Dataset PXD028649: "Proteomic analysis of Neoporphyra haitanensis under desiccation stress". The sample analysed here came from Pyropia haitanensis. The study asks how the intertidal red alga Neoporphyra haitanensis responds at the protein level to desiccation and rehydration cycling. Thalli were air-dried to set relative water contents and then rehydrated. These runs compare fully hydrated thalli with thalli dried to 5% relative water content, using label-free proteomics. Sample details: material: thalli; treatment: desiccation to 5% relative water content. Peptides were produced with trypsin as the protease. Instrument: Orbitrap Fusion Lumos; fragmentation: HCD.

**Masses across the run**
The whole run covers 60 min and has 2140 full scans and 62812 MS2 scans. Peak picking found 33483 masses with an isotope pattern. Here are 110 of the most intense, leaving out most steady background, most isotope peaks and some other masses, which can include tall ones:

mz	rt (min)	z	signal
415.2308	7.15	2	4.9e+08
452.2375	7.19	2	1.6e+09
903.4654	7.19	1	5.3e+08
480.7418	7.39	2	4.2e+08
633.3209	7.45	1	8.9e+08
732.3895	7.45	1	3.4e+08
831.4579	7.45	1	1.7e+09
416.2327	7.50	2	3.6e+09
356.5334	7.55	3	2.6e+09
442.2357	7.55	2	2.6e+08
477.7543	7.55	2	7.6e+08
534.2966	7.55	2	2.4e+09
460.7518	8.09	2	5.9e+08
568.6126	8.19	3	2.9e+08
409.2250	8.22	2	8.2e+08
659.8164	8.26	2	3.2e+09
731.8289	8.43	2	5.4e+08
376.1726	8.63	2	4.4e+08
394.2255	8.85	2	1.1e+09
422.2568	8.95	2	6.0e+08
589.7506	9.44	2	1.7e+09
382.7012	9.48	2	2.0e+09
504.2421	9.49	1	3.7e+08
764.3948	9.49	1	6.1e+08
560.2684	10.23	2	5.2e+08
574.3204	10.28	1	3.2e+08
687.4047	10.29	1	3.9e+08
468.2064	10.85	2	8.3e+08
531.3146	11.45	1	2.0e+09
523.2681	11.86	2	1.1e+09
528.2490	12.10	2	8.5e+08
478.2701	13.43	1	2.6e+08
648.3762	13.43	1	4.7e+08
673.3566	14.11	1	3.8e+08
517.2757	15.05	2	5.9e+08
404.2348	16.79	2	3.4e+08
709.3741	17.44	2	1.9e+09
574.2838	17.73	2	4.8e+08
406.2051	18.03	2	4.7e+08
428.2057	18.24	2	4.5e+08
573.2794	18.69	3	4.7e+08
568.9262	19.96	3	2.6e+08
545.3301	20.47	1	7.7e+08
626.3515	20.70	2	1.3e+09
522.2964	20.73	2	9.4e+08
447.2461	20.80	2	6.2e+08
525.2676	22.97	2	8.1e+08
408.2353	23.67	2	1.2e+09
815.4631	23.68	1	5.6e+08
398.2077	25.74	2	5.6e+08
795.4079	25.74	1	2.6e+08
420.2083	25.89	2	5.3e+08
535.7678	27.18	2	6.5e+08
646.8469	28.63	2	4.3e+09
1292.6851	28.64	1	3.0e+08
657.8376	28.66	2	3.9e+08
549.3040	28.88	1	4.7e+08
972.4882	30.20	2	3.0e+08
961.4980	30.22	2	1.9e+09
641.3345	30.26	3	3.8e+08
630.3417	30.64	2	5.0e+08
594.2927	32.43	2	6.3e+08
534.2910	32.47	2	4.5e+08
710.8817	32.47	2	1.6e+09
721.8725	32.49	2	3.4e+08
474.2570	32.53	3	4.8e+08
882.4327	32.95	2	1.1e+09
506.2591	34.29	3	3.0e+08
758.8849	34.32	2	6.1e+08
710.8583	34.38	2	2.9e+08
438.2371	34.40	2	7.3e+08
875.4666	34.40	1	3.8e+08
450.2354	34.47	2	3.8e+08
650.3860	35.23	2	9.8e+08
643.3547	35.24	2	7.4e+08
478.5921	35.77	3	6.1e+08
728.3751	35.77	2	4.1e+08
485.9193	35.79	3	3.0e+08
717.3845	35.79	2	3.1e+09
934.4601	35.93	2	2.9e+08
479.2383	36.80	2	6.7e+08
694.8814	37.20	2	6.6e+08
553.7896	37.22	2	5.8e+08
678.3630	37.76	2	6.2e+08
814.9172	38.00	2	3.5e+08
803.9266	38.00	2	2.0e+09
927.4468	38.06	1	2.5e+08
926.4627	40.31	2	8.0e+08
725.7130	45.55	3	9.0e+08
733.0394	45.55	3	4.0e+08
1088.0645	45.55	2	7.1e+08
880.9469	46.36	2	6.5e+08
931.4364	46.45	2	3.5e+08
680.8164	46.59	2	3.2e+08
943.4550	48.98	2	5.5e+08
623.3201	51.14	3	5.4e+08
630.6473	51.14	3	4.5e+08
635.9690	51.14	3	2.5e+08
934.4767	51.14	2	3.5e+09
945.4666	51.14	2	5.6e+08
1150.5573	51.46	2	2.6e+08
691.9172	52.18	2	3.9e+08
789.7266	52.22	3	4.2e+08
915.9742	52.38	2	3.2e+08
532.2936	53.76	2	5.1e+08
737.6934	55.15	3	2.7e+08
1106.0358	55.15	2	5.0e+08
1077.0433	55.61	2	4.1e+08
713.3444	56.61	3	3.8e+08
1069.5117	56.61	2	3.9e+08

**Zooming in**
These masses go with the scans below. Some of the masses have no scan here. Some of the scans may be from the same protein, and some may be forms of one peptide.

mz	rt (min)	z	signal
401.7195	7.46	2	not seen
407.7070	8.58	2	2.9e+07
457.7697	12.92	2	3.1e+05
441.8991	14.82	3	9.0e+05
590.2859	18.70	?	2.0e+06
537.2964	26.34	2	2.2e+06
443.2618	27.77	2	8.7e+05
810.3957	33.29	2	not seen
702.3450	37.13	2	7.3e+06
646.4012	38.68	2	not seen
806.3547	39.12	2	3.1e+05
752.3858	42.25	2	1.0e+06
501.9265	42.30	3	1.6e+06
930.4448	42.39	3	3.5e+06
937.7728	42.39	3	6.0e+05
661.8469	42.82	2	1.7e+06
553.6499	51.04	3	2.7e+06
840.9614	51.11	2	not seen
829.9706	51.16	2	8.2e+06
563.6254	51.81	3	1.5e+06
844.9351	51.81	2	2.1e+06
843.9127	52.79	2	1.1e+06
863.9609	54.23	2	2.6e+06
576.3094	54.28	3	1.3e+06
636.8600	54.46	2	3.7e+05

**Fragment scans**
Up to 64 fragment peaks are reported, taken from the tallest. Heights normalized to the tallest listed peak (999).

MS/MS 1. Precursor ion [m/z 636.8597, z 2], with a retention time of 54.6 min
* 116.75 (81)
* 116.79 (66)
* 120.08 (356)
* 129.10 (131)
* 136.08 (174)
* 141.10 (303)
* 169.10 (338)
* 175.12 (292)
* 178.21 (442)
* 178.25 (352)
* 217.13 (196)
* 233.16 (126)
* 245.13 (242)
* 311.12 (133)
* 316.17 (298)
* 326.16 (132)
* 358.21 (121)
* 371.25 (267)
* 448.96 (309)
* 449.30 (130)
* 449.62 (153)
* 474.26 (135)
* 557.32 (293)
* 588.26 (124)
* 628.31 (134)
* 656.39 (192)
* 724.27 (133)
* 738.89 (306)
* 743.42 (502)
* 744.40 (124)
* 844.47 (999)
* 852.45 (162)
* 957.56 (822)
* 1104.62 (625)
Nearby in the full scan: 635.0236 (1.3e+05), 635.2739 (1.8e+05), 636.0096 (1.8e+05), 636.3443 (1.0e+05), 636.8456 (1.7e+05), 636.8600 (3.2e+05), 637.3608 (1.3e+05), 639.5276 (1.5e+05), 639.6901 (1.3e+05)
First choice: APFLTSVWPVR - 0.99
Protein: Uncharacterized protein (I4F81_005970, A0ACC3BZW3, Pyropia yezoensis)
Peaks accounted for:
844.47,y7
957.56,y8
1104.62,y9
743.42,y6
120.08,imm(F)
169.10,b2
141.10,a2
316.17,b3
557.32,y4
175.12,y1
245.13,int. PF
217.13,int. PF-CO
656.39,y5
358.21,int. PFL

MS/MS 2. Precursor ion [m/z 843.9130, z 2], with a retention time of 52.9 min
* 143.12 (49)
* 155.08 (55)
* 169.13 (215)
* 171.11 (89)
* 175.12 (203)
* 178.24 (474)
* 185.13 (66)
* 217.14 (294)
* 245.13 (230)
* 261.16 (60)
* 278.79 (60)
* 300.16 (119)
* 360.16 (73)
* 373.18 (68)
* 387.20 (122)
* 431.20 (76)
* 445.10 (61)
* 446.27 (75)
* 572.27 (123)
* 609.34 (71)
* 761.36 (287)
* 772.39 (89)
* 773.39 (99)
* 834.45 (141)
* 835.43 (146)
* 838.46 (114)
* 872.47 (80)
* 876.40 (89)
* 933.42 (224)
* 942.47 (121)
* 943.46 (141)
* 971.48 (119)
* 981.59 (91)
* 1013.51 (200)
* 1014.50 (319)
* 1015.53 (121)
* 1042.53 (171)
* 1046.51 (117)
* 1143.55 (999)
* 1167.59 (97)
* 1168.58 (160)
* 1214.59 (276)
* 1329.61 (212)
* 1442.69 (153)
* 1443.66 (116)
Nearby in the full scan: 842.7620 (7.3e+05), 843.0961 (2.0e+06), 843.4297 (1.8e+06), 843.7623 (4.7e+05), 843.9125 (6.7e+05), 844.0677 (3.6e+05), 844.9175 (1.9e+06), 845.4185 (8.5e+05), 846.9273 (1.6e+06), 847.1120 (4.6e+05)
First choice: LMLDAPLGDWSTPDR - 0.99
Protein: Uncharacterized protein (I4F81_002629, A0ACC3BR98, Pyropia yezoensis)
Peaks accounted for:
1143.55,y10
217.14,a2
761.36,y6
1214.59,y11
245.13,b2
933.42,y8
1329.61,y12
175.12,y1
1442.69,y13
572.27,y10 2+
387.20,y3
300.16,int. LDA
1046.51,y9
876.40,y7
171.11,int. LG
431.20,int. MLDA
360.16,int. MLD

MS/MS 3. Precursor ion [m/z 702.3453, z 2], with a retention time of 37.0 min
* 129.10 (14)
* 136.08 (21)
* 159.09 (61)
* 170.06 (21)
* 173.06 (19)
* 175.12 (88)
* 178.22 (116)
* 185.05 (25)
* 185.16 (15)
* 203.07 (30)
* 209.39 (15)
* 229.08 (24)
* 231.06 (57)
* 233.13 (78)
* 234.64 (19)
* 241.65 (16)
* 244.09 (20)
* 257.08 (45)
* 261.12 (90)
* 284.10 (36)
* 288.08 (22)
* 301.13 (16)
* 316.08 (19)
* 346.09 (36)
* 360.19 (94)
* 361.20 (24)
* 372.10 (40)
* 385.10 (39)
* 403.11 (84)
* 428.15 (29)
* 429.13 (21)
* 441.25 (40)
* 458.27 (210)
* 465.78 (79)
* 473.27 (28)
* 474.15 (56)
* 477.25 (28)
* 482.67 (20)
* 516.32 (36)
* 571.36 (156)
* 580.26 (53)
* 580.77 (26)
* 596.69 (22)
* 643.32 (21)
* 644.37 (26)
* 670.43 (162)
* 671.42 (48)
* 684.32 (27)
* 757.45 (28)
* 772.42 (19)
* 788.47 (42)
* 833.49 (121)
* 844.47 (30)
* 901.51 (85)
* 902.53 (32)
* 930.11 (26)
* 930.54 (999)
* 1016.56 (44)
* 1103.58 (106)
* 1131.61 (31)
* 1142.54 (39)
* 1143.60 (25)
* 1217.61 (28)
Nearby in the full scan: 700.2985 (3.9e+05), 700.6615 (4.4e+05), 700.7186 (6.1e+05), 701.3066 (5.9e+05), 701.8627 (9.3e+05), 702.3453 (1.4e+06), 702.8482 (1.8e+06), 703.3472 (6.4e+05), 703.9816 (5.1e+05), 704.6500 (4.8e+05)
First choice: DDDGAPYVLPSVR - 0.99
Protein: Uncharacterized protein (I4F81_004510, A0ACC3BWH6, Pyropia yezoensis)
Peaks accounted for:
930.54,y8
458.27,y4
670.43,y6
571.36,y5
833.49,y7
360.19,int. PYV
261.12,int. PY
175.12,y1
403.11,b4
465.78,y8 2+
233.13,int. PY-CO
231.06,b2
474.15,b5
441.25,y4-NH3
385.10,b4-H2O
346.09,b3
203.07,a2
473.27,int. PYVL
288.08,int. DDG
136.08,imm(Y)
244.09,int. DGA
173.06,int. DG

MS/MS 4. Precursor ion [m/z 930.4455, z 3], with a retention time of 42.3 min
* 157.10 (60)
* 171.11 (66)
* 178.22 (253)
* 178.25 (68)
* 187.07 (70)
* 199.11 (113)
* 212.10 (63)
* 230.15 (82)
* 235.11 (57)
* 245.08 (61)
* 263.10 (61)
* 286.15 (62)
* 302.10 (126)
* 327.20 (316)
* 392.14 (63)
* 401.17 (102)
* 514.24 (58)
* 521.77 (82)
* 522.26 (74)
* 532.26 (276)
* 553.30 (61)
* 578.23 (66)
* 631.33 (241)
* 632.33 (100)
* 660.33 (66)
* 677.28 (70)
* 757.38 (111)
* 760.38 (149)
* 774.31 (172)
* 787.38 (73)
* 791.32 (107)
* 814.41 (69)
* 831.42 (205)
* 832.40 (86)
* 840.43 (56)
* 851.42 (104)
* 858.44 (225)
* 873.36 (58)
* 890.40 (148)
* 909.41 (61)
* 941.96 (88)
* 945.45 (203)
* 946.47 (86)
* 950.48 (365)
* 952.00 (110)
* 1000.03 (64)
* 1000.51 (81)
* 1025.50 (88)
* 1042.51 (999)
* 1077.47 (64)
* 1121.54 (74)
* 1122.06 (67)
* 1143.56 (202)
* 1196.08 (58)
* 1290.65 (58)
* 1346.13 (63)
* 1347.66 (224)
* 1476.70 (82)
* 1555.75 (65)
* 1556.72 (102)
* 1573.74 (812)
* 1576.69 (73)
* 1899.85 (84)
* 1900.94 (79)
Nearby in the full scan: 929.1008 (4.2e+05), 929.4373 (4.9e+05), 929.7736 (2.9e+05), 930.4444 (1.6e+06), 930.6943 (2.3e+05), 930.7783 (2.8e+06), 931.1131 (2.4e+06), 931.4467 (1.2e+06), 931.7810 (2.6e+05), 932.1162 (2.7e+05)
First choice: VGEDFENVPTKPEGFTPNAEVWNGR - 0.99
Protein: Uncharacterized protein (I4F81_003058, A0ACC3BRY4, Pyropia yezoensis)
Peaks accounted for:
1042.51,y9
1573.74,y14
950.48,y17 2+
327.20,int. PTK
532.26,y4
631.33,y5
1347.66,y12
831.42,y7
945.45,y8
1143.56,y10
774.31,b7-NH3
760.38,y6
890.40,b8
302.10,int. GED
199.11,int. PT
791.32,b7
851.42,y15 2+
401.17,b4
1556.72,y14-NH3
941.96,y17-NH3 2+
230.15,int. TK
521.77,y9 2+
1476.70,y13
1121.54,y20 2+
787.38,y14 2+
677.28,b6
187.07,int. GE
171.11,int. PT-CO
1555.75,y14-H2O
212.10,int. PN
553.30,int. PTKPE
157.10,b2
873.36,b8-NH3

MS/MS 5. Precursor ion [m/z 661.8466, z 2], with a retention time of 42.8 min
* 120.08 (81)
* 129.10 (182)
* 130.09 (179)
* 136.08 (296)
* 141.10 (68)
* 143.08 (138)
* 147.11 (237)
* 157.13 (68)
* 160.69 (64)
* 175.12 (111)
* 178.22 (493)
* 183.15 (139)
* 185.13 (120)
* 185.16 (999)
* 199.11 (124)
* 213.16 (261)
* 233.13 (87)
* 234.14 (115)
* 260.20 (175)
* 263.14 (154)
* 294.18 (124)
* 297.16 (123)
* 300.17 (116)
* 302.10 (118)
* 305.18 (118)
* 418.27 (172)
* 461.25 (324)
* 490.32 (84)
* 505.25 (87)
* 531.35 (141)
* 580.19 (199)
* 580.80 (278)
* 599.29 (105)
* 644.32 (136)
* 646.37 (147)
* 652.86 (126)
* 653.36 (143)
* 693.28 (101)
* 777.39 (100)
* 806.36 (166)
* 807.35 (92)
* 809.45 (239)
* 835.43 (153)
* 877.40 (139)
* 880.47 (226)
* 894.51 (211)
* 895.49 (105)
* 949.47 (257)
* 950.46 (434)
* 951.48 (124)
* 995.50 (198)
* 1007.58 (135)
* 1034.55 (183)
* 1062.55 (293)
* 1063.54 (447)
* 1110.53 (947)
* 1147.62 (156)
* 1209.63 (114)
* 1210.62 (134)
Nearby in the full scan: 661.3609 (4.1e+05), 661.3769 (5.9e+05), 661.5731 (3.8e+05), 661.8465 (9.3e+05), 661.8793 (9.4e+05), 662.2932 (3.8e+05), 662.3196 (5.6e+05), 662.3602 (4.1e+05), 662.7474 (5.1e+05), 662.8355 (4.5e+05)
First choice: LVDDAYDILASK - 0.99
Protein: Uncharacterized protein (I4F81_002629, A0ACC3BR98, Pyropia yezoensis)
Peaks accounted for:
185.16,a2
1110.53,y10
136.08,imm(Y)
213.16,b2
809.45,y7
147.11,y1
880.47,y8
995.50,y9
129.10,y1-H2O
130.09,y1-NH3
418.27,y4
646.37,y6
531.35,y5
305.18,y3
234.14,y2

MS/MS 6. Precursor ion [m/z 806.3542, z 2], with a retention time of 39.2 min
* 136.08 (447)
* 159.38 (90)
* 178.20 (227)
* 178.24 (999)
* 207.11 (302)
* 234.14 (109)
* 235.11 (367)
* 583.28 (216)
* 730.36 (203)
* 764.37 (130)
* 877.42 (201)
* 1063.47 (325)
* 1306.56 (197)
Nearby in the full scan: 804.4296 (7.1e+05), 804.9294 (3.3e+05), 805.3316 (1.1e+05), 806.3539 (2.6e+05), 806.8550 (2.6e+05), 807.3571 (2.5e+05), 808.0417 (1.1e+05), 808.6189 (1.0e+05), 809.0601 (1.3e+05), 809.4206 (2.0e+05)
First choice: YAADQDAFFADYSK - 0.90
Protein: Uncharacterized protein (I4F81_000844, A0ACC3BJY2, Pyropia yezoensis)
Peaks accounted for:
136.08,imm(Y)
235.11,b2
1063.47,y9
207.11,a2
583.28,y5
877.42,y7
1306.56,y11
234.14,y2

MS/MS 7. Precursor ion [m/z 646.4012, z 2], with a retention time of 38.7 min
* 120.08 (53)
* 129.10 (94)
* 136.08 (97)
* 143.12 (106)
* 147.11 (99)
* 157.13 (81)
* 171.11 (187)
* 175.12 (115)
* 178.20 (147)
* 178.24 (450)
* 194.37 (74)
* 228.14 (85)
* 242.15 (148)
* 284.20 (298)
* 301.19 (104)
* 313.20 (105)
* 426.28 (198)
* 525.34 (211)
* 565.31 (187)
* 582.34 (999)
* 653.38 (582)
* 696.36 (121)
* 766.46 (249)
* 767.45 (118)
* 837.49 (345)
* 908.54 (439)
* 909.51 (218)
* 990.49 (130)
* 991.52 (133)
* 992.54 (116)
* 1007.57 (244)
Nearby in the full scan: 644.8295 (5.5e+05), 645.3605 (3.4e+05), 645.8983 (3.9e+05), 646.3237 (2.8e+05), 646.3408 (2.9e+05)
First choice: AVIVAALAPPAAAR with an M+1 precursor - 0.99
Protein: Uncharacterized protein (I4F81_005299, A0ACC3BXW1, Pyropia yezoensis)
Peaks accounted for:
582.34,y6
653.38,y7
908.54,y10
837.49,y9
284.20,b3
766.46,y8
525.34,b6
565.31,y6-NH3
171.11,b2
175.12,y1
143.12,a2

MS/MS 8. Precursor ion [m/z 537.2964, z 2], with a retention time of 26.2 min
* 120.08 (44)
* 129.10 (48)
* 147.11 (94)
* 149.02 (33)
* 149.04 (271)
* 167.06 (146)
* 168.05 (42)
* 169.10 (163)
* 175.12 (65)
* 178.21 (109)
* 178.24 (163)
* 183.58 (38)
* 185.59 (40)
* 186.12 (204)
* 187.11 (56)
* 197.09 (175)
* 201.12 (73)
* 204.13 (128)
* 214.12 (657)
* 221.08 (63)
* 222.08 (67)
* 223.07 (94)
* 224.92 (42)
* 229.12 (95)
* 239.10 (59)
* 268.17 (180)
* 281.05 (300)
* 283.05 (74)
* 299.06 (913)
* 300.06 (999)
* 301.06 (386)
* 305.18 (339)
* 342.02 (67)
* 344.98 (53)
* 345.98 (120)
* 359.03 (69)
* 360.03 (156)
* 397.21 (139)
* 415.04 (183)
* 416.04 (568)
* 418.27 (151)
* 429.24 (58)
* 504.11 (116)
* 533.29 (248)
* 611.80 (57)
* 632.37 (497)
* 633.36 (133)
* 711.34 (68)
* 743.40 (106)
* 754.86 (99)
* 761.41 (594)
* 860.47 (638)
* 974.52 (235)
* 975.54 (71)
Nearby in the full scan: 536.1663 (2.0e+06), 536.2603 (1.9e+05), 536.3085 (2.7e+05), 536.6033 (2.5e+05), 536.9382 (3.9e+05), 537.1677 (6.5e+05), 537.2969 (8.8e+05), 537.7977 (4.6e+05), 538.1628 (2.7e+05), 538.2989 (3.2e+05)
First choice: VNVEVDITGK - 0.99
Protein: Uncharacterized protein (I4F81_001481, A0ACC3BMB0, Pyropia yezoensis)
Peaks accounted for:
214.12,b2
860.47,y8
761.41,y7
632.37,y6
305.18,y3
533.29,y5
974.52,y9
186.12,a2
197.09,b2-NH3
418.27,y4
204.13,y2
147.11,y1
187.11,y2-NH3
129.10,y1-H2O

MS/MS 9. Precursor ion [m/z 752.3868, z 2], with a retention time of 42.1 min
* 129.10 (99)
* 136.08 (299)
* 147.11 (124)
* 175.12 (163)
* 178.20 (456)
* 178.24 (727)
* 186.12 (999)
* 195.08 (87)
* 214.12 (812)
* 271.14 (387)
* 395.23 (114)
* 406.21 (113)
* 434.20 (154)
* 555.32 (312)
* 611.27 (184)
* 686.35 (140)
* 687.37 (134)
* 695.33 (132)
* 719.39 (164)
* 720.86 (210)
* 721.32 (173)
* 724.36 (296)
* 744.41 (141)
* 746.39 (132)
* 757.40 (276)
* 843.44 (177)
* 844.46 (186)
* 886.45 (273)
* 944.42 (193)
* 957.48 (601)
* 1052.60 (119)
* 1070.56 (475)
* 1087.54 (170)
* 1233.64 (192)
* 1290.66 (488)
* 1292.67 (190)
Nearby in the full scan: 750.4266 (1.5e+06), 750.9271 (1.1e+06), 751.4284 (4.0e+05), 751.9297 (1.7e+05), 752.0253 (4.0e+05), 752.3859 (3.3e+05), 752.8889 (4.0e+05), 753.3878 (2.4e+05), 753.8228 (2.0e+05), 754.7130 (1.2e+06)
First choice: NVGYLAEAMHAVTK - 0.99
Protein: Uncharacterized protein (I4F81_004510, A0ACC3BWH6, Pyropia yezoensis)
Peaks accounted for:
186.12,a2
214.12,b2
957.48,y9
1290.66,y12
1070.56,y10
271.14,b3
555.32,y5
136.08,imm(Y)
757.40,y7
886.45,y8
1233.64,y11
434.20,b4
686.35,y6
147.11,y1
406.21,a4
129.10,y1-H2O

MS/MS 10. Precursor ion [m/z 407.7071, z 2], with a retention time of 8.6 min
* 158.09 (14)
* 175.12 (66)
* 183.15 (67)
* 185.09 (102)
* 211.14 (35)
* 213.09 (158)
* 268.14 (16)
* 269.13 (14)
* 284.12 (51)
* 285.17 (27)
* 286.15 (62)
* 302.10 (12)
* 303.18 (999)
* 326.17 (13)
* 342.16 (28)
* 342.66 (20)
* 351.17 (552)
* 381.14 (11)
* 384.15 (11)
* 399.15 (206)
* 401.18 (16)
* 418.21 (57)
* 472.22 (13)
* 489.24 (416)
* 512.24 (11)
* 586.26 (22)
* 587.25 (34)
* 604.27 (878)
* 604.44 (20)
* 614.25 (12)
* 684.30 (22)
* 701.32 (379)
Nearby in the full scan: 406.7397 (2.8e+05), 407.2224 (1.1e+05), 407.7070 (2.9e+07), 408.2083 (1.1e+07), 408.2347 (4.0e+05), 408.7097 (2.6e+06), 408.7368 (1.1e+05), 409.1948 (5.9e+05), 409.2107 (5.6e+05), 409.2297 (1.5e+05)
First choice: LPDADQR - 0.99
Protein: Uncharacterized protein (I4F81_000844, A0ACC3BJY2, Pyropia yezoensis)
Peaks accounted for:
303.18,y2
604.27,y5
351.17,y6 2+
489.24,y4
701.32,y6
399.15,int. PDAD
213.09,int. PD
185.09,int. PD-CO
183.15,a2
175.12,y1
286.15,y2-NH3
418.21,y3
284.12,int. PDA
211.14,b2
587.25,y5-NH3
342.16,y6-H2O 2+
285.17,y2-H2O
586.26,y5-H2O
684.30,y6-NH3
401.18,y3-NH3
158.09,y1-NH3
326.17,b3
472.22,y4-NH3
302.10,int. DAD
512.24,b5

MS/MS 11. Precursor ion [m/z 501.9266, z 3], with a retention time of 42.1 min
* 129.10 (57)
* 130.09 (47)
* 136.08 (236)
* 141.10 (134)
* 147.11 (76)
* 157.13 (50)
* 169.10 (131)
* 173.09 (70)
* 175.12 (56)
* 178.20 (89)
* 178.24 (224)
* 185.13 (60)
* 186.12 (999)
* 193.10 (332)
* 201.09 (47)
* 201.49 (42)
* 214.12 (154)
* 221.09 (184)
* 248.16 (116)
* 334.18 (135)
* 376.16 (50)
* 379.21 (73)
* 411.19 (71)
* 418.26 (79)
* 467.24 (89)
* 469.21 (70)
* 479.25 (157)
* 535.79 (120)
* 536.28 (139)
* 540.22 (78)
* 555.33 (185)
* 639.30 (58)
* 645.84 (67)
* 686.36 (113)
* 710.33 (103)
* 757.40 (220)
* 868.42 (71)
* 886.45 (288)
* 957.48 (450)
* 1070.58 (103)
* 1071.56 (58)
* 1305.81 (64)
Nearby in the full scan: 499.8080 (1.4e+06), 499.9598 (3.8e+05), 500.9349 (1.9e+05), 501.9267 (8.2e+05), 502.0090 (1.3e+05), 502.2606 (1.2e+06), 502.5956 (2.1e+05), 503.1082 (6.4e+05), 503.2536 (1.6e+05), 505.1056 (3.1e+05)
Same neutral mass as scan 9, at another charge and at about the same time. The peaks in common include scan 9's b2, y1, y5, y6, y7, y8, y9 and y10.
First choice: NVGYLAEAMHAVTK - 0.99
Protein: Uncharacterized protein (I4F81_004510, A0ACC3BWH6, Pyropia yezoensis)
Peaks accounted for:
186.12,a2
957.48,y9
193.10,int. GY-CO
886.45,y8
136.08,imm(Y)
757.40,y7
555.33,y5
221.09,int. GY
479.25,y9 2+
214.12,b2
334.18,int. GYL
535.79,y10 2+
248.16,y2
686.36,y6
1070.58,y10
418.26,y4
147.11,y1
379.21,y7 2+
173.09,int. AE-CO
645.84,y12 2+
185.13,int. LA
129.10,y1-H2O
157.13,int. LA-CO
130.09,y1-NH3
201.09,int. AE

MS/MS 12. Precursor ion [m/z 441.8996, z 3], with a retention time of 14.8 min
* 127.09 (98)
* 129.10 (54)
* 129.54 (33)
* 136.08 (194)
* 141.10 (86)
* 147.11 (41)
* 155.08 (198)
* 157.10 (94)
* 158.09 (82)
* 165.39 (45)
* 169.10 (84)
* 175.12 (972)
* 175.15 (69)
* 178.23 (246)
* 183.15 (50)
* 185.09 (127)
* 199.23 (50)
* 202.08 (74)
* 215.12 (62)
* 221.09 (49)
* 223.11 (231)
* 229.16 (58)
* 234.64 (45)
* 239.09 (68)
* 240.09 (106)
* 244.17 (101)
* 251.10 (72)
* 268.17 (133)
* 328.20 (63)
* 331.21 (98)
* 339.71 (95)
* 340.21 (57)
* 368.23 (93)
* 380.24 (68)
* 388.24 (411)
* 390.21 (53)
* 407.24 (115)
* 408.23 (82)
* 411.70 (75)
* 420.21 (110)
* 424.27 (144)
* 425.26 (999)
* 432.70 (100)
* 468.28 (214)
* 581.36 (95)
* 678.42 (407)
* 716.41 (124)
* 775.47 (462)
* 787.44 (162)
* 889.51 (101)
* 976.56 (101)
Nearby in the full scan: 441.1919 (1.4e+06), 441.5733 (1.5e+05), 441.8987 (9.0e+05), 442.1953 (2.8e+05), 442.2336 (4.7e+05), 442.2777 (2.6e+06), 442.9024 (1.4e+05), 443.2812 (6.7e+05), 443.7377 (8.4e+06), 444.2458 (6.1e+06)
First choice: PSYSNPPLHGVR - 0.99
Protein: Uncharacterized protein (I4F81_004510, A0ACC3BWH6, Pyropia yezoensis)
Peaks accounted for:
175.12,y1
775.47,y7
388.24,y7 2+
678.42,y6
468.28,y4
136.08,imm(Y)
185.09,b2
407.24,int. LHGV
889.51,y8
976.56,y9
331.21,y3
339.71,y6 2+
581.36,y5
157.10,a2
158.09,y1-NH3
234.64,y4 2+

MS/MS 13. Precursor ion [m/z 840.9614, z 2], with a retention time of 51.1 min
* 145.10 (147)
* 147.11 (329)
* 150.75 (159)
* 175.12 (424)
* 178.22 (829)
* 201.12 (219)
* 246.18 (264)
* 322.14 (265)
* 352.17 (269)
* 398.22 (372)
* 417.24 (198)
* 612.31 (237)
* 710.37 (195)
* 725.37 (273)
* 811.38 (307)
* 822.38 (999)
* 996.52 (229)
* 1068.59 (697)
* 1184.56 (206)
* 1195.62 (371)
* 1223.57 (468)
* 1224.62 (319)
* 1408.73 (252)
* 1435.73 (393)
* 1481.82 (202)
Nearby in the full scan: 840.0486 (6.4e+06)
First choice: SLATLAQSAAASELVVK plus a sodium ion in place of a proton (+21.982 Da), site not determined - 0.40
Protein: Uncharacterized protein (I4F81_000615, A0ACC3BJ86, Pyropia yezoensis), if the peptide is right
Peaks accounted for:
1223.57,b13
1435.73,b15
1195.62,y12
147.11,y1
246.18,y2
996.52,y10
201.12,b2

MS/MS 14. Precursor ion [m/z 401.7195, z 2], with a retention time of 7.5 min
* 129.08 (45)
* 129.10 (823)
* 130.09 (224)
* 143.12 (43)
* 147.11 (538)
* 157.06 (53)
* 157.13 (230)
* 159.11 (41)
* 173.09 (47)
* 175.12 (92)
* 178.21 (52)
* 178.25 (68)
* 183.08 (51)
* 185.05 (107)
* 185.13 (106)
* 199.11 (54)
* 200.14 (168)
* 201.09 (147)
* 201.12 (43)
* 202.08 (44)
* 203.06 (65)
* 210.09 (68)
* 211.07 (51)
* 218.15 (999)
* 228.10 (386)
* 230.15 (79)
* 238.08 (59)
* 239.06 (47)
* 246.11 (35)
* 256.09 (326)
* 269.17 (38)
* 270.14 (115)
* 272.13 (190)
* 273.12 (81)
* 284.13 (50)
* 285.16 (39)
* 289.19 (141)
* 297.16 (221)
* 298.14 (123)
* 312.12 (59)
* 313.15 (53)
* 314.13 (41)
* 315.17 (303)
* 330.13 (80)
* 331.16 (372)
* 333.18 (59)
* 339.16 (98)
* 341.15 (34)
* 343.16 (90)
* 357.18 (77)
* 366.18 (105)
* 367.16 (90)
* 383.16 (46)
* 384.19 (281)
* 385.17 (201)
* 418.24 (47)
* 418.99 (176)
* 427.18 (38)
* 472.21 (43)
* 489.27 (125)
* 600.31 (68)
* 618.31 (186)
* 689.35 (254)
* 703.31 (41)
First choice: LAEAEAAK - 0.99
Protein: Uncharacterized protein (I4F81_001481, A0ACC3BMB0, Pyropia yezoensis)
Peaks accounted for:
218.15,y2
129.10,y1-H2O
147.11,y1
689.35,y7
157.13,a2
130.09,y1-NH3
272.13,int. AEA
618.31,y6
200.14,y2-H2O
289.19,y3
489.27,y5
185.13,b2
343.16,int. AEAA
330.13,int. EAE
600.31,y6-H2O
312.12,int. EAE-H2O
418.24,y4
201.12,y2-NH3

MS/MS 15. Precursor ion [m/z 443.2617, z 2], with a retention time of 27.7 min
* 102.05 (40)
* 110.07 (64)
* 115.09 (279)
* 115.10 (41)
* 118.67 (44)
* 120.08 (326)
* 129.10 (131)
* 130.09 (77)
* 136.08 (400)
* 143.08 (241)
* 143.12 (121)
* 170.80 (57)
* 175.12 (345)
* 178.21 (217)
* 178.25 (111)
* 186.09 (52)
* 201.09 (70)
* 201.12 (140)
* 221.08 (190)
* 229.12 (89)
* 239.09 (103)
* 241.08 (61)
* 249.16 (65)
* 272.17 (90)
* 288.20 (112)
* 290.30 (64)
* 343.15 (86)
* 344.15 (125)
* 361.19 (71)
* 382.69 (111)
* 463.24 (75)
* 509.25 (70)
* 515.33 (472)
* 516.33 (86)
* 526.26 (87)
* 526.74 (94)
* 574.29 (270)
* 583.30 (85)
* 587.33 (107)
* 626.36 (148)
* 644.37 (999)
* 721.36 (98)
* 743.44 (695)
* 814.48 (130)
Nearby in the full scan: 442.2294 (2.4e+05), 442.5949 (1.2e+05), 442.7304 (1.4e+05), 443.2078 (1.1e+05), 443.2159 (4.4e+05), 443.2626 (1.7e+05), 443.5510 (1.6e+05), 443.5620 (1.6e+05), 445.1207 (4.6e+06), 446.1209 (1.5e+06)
First choice: AAVENLLR - 0.95
Protein: Uncharacterized protein (I4F81_008715, A0ACC3C885, Pyropia yezoensis)
Peaks accounted for:
644.37,y5
743.44,y6
515.33,y4
175.12,y1
115.09,a2
143.08,b2
626.36,y5-H2O
201.12,int. VE-CO
814.48,y7
288.20,y2
229.12,int. VE
102.05,imm(E)

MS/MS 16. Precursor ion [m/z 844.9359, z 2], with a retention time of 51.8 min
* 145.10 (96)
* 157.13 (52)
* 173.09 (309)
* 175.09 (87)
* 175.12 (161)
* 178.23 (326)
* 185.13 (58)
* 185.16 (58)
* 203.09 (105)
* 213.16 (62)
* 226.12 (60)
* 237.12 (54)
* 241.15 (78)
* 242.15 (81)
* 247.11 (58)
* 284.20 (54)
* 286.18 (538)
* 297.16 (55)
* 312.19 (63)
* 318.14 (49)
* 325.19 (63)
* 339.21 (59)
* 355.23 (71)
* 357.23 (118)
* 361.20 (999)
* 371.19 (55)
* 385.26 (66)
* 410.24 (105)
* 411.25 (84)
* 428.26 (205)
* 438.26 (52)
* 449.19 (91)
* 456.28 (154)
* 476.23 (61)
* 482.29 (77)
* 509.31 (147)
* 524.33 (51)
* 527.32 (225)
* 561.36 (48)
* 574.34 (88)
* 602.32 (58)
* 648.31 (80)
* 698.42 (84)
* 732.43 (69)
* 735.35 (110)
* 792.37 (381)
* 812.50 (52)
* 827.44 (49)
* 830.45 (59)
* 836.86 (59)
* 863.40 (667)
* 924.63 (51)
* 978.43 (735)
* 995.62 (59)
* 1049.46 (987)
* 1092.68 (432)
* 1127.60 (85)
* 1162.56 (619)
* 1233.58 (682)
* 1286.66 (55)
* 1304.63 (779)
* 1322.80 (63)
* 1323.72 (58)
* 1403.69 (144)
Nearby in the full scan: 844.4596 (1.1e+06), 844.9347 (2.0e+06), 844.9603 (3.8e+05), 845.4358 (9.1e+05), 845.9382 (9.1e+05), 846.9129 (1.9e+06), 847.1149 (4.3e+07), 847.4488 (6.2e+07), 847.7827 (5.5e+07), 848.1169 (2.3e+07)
First choice: TALVAALADAGSTADWR - 0.99
Protein: Uncharacterized protein (I4F81_004510, A0ACC3BWH6, Pyropia yezoensis)
Peaks accounted for:
361.20,y2
1049.46,y10
1304.63,y13
978.43,y9
1233.58,y12
863.40,y8
1162.56,y11
286.18,b3
792.37,y7
173.09,b2
527.32,b6
175.12,y1
456.28,b5
509.31,b6-H2O
1403.69,y14
735.35,y6
145.10,a2
242.15,int. VAA
648.31,y5
355.23,int. ALVA
213.16,int. LV
476.23,y3
185.16,int. LV-CO
185.13,int. AL
157.13,int. AL-CO

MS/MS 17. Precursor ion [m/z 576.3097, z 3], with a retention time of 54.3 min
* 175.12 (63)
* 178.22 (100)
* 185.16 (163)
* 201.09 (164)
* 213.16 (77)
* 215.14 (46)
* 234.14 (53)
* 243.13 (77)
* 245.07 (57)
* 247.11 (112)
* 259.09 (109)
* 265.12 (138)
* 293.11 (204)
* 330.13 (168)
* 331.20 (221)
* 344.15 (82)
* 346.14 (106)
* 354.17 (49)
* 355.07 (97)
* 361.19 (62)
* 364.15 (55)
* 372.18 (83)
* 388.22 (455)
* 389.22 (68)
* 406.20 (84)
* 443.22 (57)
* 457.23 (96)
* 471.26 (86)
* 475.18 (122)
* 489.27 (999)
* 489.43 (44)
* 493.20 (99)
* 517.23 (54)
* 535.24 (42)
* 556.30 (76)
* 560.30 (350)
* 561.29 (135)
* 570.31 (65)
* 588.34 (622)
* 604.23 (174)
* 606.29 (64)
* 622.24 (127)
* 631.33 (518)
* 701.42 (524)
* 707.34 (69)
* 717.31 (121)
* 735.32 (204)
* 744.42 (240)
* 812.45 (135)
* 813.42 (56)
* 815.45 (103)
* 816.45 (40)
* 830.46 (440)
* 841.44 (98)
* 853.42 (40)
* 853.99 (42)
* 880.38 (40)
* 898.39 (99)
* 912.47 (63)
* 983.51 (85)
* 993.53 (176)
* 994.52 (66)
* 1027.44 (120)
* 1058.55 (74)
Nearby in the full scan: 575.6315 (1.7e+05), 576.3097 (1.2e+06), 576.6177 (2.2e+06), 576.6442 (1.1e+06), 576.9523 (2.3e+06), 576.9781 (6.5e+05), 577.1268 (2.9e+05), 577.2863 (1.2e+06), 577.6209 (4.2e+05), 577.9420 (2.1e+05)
First choice: LVDEVLGDAALAAQWR - 0.99
Protein: Uncharacterized protein (I4F81_004510, A0ACC3BWH6, Pyropia yezoensis)
Peaks accounted for:
631.33,y5
560.30,y4
744.42,y6
185.16,a2
815.45,y7
841.44,b8
457.23,b4
983.51,b10
213.16,b2
556.30,b5
1058.55,y10
570.31,p-H2O 3+
175.12,y1
912.47,b9
361.19,y2
443.22,int. VDEV

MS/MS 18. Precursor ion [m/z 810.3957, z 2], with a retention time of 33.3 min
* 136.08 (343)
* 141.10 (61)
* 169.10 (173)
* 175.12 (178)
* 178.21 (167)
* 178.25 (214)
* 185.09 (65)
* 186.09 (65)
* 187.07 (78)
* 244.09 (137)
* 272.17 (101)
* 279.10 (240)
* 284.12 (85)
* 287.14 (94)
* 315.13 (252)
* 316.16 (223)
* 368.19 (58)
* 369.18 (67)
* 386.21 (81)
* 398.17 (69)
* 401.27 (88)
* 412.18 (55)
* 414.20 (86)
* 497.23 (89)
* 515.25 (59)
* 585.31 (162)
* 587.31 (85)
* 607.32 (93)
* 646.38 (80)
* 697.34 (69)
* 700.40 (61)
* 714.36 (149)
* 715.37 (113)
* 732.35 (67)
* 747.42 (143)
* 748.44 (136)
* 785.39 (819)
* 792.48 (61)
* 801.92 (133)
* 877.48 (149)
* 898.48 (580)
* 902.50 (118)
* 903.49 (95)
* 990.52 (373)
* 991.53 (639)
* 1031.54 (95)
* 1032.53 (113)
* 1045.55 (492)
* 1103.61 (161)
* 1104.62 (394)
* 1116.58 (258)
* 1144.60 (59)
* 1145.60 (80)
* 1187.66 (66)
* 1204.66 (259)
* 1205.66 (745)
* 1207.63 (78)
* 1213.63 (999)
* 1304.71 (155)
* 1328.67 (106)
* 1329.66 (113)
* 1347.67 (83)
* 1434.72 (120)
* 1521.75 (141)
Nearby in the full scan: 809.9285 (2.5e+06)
First choice: no confident match

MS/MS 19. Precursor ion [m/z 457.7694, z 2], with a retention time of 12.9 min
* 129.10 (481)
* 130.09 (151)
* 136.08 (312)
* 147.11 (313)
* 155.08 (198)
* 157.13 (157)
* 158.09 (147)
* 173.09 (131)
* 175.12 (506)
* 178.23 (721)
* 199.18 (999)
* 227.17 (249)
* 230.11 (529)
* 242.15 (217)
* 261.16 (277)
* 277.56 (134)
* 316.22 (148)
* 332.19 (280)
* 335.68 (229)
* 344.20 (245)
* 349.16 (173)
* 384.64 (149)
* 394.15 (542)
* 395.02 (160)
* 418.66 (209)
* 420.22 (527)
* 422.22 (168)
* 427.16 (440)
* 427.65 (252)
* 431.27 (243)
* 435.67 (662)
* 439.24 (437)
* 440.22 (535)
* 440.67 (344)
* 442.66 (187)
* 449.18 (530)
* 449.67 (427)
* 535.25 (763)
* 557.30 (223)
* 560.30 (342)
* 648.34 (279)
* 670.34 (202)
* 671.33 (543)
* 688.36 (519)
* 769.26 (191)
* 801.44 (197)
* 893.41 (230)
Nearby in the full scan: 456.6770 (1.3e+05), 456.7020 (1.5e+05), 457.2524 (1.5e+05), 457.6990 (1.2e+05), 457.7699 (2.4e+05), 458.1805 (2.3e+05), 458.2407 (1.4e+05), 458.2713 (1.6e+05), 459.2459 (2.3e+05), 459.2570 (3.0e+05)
First choice: LLQEVANK - 0.99
Protein: Uncharacterized protein (I4F81_001906, A0ACC3BMU9, Pyropia yezoensis)
Peaks accounted for:
199.18,a2
671.33,y6-NH3
688.36,y6
129.10,y1-H2O
560.30,y5
147.11,y1
332.19,y3
261.16,y2
227.17,b2
431.27,y4
335.68,y6-H2O 2+
670.34,y6-H2O
801.44,y7
130.09,y1-NH3

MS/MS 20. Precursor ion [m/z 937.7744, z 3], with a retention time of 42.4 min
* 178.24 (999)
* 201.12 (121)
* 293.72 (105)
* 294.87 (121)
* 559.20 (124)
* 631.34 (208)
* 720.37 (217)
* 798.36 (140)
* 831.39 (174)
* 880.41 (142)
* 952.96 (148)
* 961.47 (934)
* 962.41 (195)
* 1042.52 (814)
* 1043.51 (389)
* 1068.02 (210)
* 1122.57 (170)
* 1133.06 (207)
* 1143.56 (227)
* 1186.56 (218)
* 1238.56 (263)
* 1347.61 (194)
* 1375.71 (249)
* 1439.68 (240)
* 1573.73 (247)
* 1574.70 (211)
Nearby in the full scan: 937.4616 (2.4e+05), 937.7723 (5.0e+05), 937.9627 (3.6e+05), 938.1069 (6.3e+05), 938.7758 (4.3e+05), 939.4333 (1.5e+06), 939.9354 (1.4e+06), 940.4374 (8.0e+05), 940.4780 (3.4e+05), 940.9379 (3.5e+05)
First choice: VGEDFENVPTKPEGFTPNAEVWNGR with a sodium ion in place of a proton (+21.982 Da) (unlocalised) - 0.40
Protein: Uncharacterized protein (I4F81_003058, A0ACC3BRY4, Pyropia yezoensis), if the peptide is right
Peaks accounted for:
961.47,y17 2+
1042.52,y9
1143.56,y10
1068.02,y19 2+
631.34,y5
1347.61,y24-H2O 2+
952.96,y17-NH3 2+
798.36,y14 2+

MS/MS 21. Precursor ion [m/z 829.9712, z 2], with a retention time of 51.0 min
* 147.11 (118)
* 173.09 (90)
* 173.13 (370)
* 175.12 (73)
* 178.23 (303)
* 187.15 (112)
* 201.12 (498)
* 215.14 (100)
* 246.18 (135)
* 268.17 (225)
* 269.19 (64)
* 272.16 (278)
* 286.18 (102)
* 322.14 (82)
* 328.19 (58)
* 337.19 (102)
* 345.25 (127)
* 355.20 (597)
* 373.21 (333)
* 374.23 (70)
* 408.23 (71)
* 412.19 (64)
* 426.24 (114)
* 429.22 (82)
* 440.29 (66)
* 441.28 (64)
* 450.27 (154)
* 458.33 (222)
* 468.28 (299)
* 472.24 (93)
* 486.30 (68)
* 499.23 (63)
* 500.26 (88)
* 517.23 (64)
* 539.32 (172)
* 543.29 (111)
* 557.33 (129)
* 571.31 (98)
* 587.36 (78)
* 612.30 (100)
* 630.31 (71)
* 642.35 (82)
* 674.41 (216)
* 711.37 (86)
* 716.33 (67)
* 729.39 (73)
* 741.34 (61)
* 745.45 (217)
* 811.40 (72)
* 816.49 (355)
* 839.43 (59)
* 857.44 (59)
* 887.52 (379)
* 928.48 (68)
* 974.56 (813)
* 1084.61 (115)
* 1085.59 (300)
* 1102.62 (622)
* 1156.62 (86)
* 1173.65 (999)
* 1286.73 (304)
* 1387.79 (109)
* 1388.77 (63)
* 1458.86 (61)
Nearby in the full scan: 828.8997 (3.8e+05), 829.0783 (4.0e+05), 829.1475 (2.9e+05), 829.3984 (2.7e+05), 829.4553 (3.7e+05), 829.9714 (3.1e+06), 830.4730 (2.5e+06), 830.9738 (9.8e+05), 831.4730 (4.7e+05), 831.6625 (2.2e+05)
First choice: SLATLAQSAAASELVVK - 0.99
Protein: Uncharacterized protein (I4F81_000615, A0ACC3BJ86, Pyropia yezoensis)
Peaks accounted for:
1173.65,y12
974.56,y10
1102.62,y11
355.20,b4-H2O
201.12,b2
887.52,y9
173.13,a2
816.49,y8
373.21,b4
1286.73,y13
1085.59,y11-NH3
468.28,b5-H2O
272.16,b3
268.17,int. LAT-H2O
745.45,y7
674.41,y6
539.32,b6-H2O
246.18,y2
345.25,y3
147.11,y1
1084.61,y11-H2O
187.15,int. TL-CO
543.29,y11-NH3 2+
1387.79,y14
286.18,int. LAT
215.14,int. TL
173.09,int. AT
1156.62,y12-NH3
486.30,b5

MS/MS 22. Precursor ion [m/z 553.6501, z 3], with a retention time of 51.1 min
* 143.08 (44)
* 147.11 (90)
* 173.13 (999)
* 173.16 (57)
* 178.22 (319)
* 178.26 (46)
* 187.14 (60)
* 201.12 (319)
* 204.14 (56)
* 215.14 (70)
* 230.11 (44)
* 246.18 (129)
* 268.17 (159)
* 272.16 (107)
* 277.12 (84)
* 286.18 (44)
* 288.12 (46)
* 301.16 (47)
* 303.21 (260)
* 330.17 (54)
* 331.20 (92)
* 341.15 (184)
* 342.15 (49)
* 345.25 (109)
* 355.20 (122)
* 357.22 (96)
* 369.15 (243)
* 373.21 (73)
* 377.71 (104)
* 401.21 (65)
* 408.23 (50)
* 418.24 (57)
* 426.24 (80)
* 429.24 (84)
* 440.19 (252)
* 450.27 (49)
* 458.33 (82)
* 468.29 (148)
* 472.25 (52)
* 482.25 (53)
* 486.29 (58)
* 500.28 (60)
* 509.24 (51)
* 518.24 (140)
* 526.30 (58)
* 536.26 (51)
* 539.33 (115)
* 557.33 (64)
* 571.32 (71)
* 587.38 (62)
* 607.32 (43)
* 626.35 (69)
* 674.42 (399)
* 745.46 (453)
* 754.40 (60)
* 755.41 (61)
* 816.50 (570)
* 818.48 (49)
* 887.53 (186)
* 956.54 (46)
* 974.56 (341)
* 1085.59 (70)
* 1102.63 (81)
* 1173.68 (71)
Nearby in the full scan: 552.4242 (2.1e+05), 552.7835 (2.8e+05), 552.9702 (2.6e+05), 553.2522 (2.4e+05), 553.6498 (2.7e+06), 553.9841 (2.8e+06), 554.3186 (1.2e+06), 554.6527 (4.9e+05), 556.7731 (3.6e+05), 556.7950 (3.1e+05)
The same neutral mass as scan 21, at another charge and at about the same time. Shared peaks include that scan's y3, y6, y7, y8, y9, y10, y11 and y12.
First choice: SLATLAQSAAASELVVK - 0.99
Protein: Uncharacterized protein (I4F81_000615, A0ACC3BJ86, Pyropia yezoensis)
Peaks accounted for:
173.13,y3 2+
816.50,y8
745.46,y7
674.42,y6
974.56,y10
201.12,b2
887.53,y9
468.29,b5-H2O
246.18,y2
355.20,b4-H2O
539.33,b6-H2O
345.25,y3
272.16,b3
357.22,int. ATLA
147.11,y1
429.24,int. SELV
458.33,y4
1102.63,y11
373.21,b4
1173.68,y12
215.14,int. TL
1085.59,y11-NH3
557.33,b6
587.38,y5
755.41,b8-NH3
754.40,b8-H2O
486.29,b5
330.17,int. SEL
956.54,y10-H2O
143.08,int. AA

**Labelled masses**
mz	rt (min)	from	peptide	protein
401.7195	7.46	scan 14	LAEAEAAK	Uncharacterized protein (A0ACC3BMB0)
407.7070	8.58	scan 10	LPDADQR	Uncharacterized protein (A0ACC3BJY2)
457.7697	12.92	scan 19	LLQEVANK	Uncharacterized protein (A0ACC3BMU9)
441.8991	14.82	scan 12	PSYSNPPLHGVR	Uncharacterized protein (A0ACC3BWH6)
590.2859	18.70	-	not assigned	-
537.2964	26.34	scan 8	VNVEVDITGK	Uncharacterized protein (A0ACC3BMB0)
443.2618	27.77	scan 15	AAVENLLR	Uncharacterized protein (A0ACC3C885)
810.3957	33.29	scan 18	not assigned	-
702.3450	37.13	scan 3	DDDGAPYVLPSVR	Uncharacterized protein (A0ACC3BWH6)
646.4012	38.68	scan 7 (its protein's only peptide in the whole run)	AVIVAALAPPAAAR with an M+1 precursor	Uncharacterized protein (A0ACC3BXW1) (rests on one peptide)
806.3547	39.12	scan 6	YAADQDAFFADYSK	Uncharacterized protein (A0ACC3BJY2)
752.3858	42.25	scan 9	NVGYLAEAMHAVTK	Uncharacterized protein (A0ACC3BWH6)
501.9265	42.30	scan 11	NVGYLAEAMHAVTK	Uncharacterized protein (A0ACC3BWH6)
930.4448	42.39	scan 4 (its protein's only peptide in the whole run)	VGEDFENVPTKPEGFTPNAEVWNGR	Uncharacterized protein (A0ACC3BRY4) (rests on one peptide)
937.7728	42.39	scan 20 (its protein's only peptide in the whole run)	VGEDFENVPTKPEGFTPNAEVWNGR plus a sodium ion in place of a proton (+21.982 Da), site not determined (only a guess)	Uncharacterized protein (A0ACC3BRY4), if the peptide is right (rests on one peptide)
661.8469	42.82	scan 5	LVDDAYDILASK	Uncharacterized protein (A0ACC3BR98)
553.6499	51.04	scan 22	SLATLAQSAAASELVVK	Uncharacterized protein (A0ACC3BJ86)
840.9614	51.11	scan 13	SLATLAQSAAASELVVK with a sodium ion in place of a proton (+21.982 Da); the site is not settled (only a guess)	Uncharacterized protein (A0ACC3BJ86), if the peptide is right
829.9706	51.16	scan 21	SLATLAQSAAASELVVK	Uncharacterized protein (A0ACC3BJ86)
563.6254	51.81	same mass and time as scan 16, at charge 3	TALVAALADAGSTADWR	Uncharacterized protein (A0ACC3BWH6)
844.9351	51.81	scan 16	TALVAALADAGSTADWR	Uncharacterized protein (A0ACC3BWH6)
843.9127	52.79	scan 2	LMLDAPLGDWSTPDR	Uncharacterized protein (A0ACC3BR98)
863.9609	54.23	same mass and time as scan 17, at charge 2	LVDEVLGDAALAAQWR	Uncharacterized protein (A0ACC3BWH6)
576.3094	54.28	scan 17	LVDEVLGDAALAAQWR	Uncharacterized protein (A0ACC3BWH6)
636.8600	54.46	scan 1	APFLTSVWPVR	Uncharacterized protein (A0ACC3BZW3)

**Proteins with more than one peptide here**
- Scans 2 and 5: 2 peptides of Uncharacterized protein (I4F81_002629, A0ACC3BR98, Pyropia yezoensis). These scans cover residues 246-257 and 402-416 of its 450 residues.
- Scans 3, 9, 11, 12, 16 and 17: 5 peptides of Uncharacterized protein (I4F81_004510, A0ACC3BWH6, Pyropia yezoensis). These scans cover residues 255-267, 506-533, 548-564 and 609-622 of its 625 residues.
- Scans 6 and 10: 2 peptides of Uncharacterized protein (I4F81_000844, A0ACC3BJY2, Pyropia yezoensis). These scans cover residues 177-183 and 270-283 of its 295 residues.
- Scans 8 and 14: 2 peptides of Uncharacterized protein (I4F81_001481, A0ACC3BMB0, Pyropia yezoensis). These scans cover residues 280-289 and 299-306 of its 307 residues.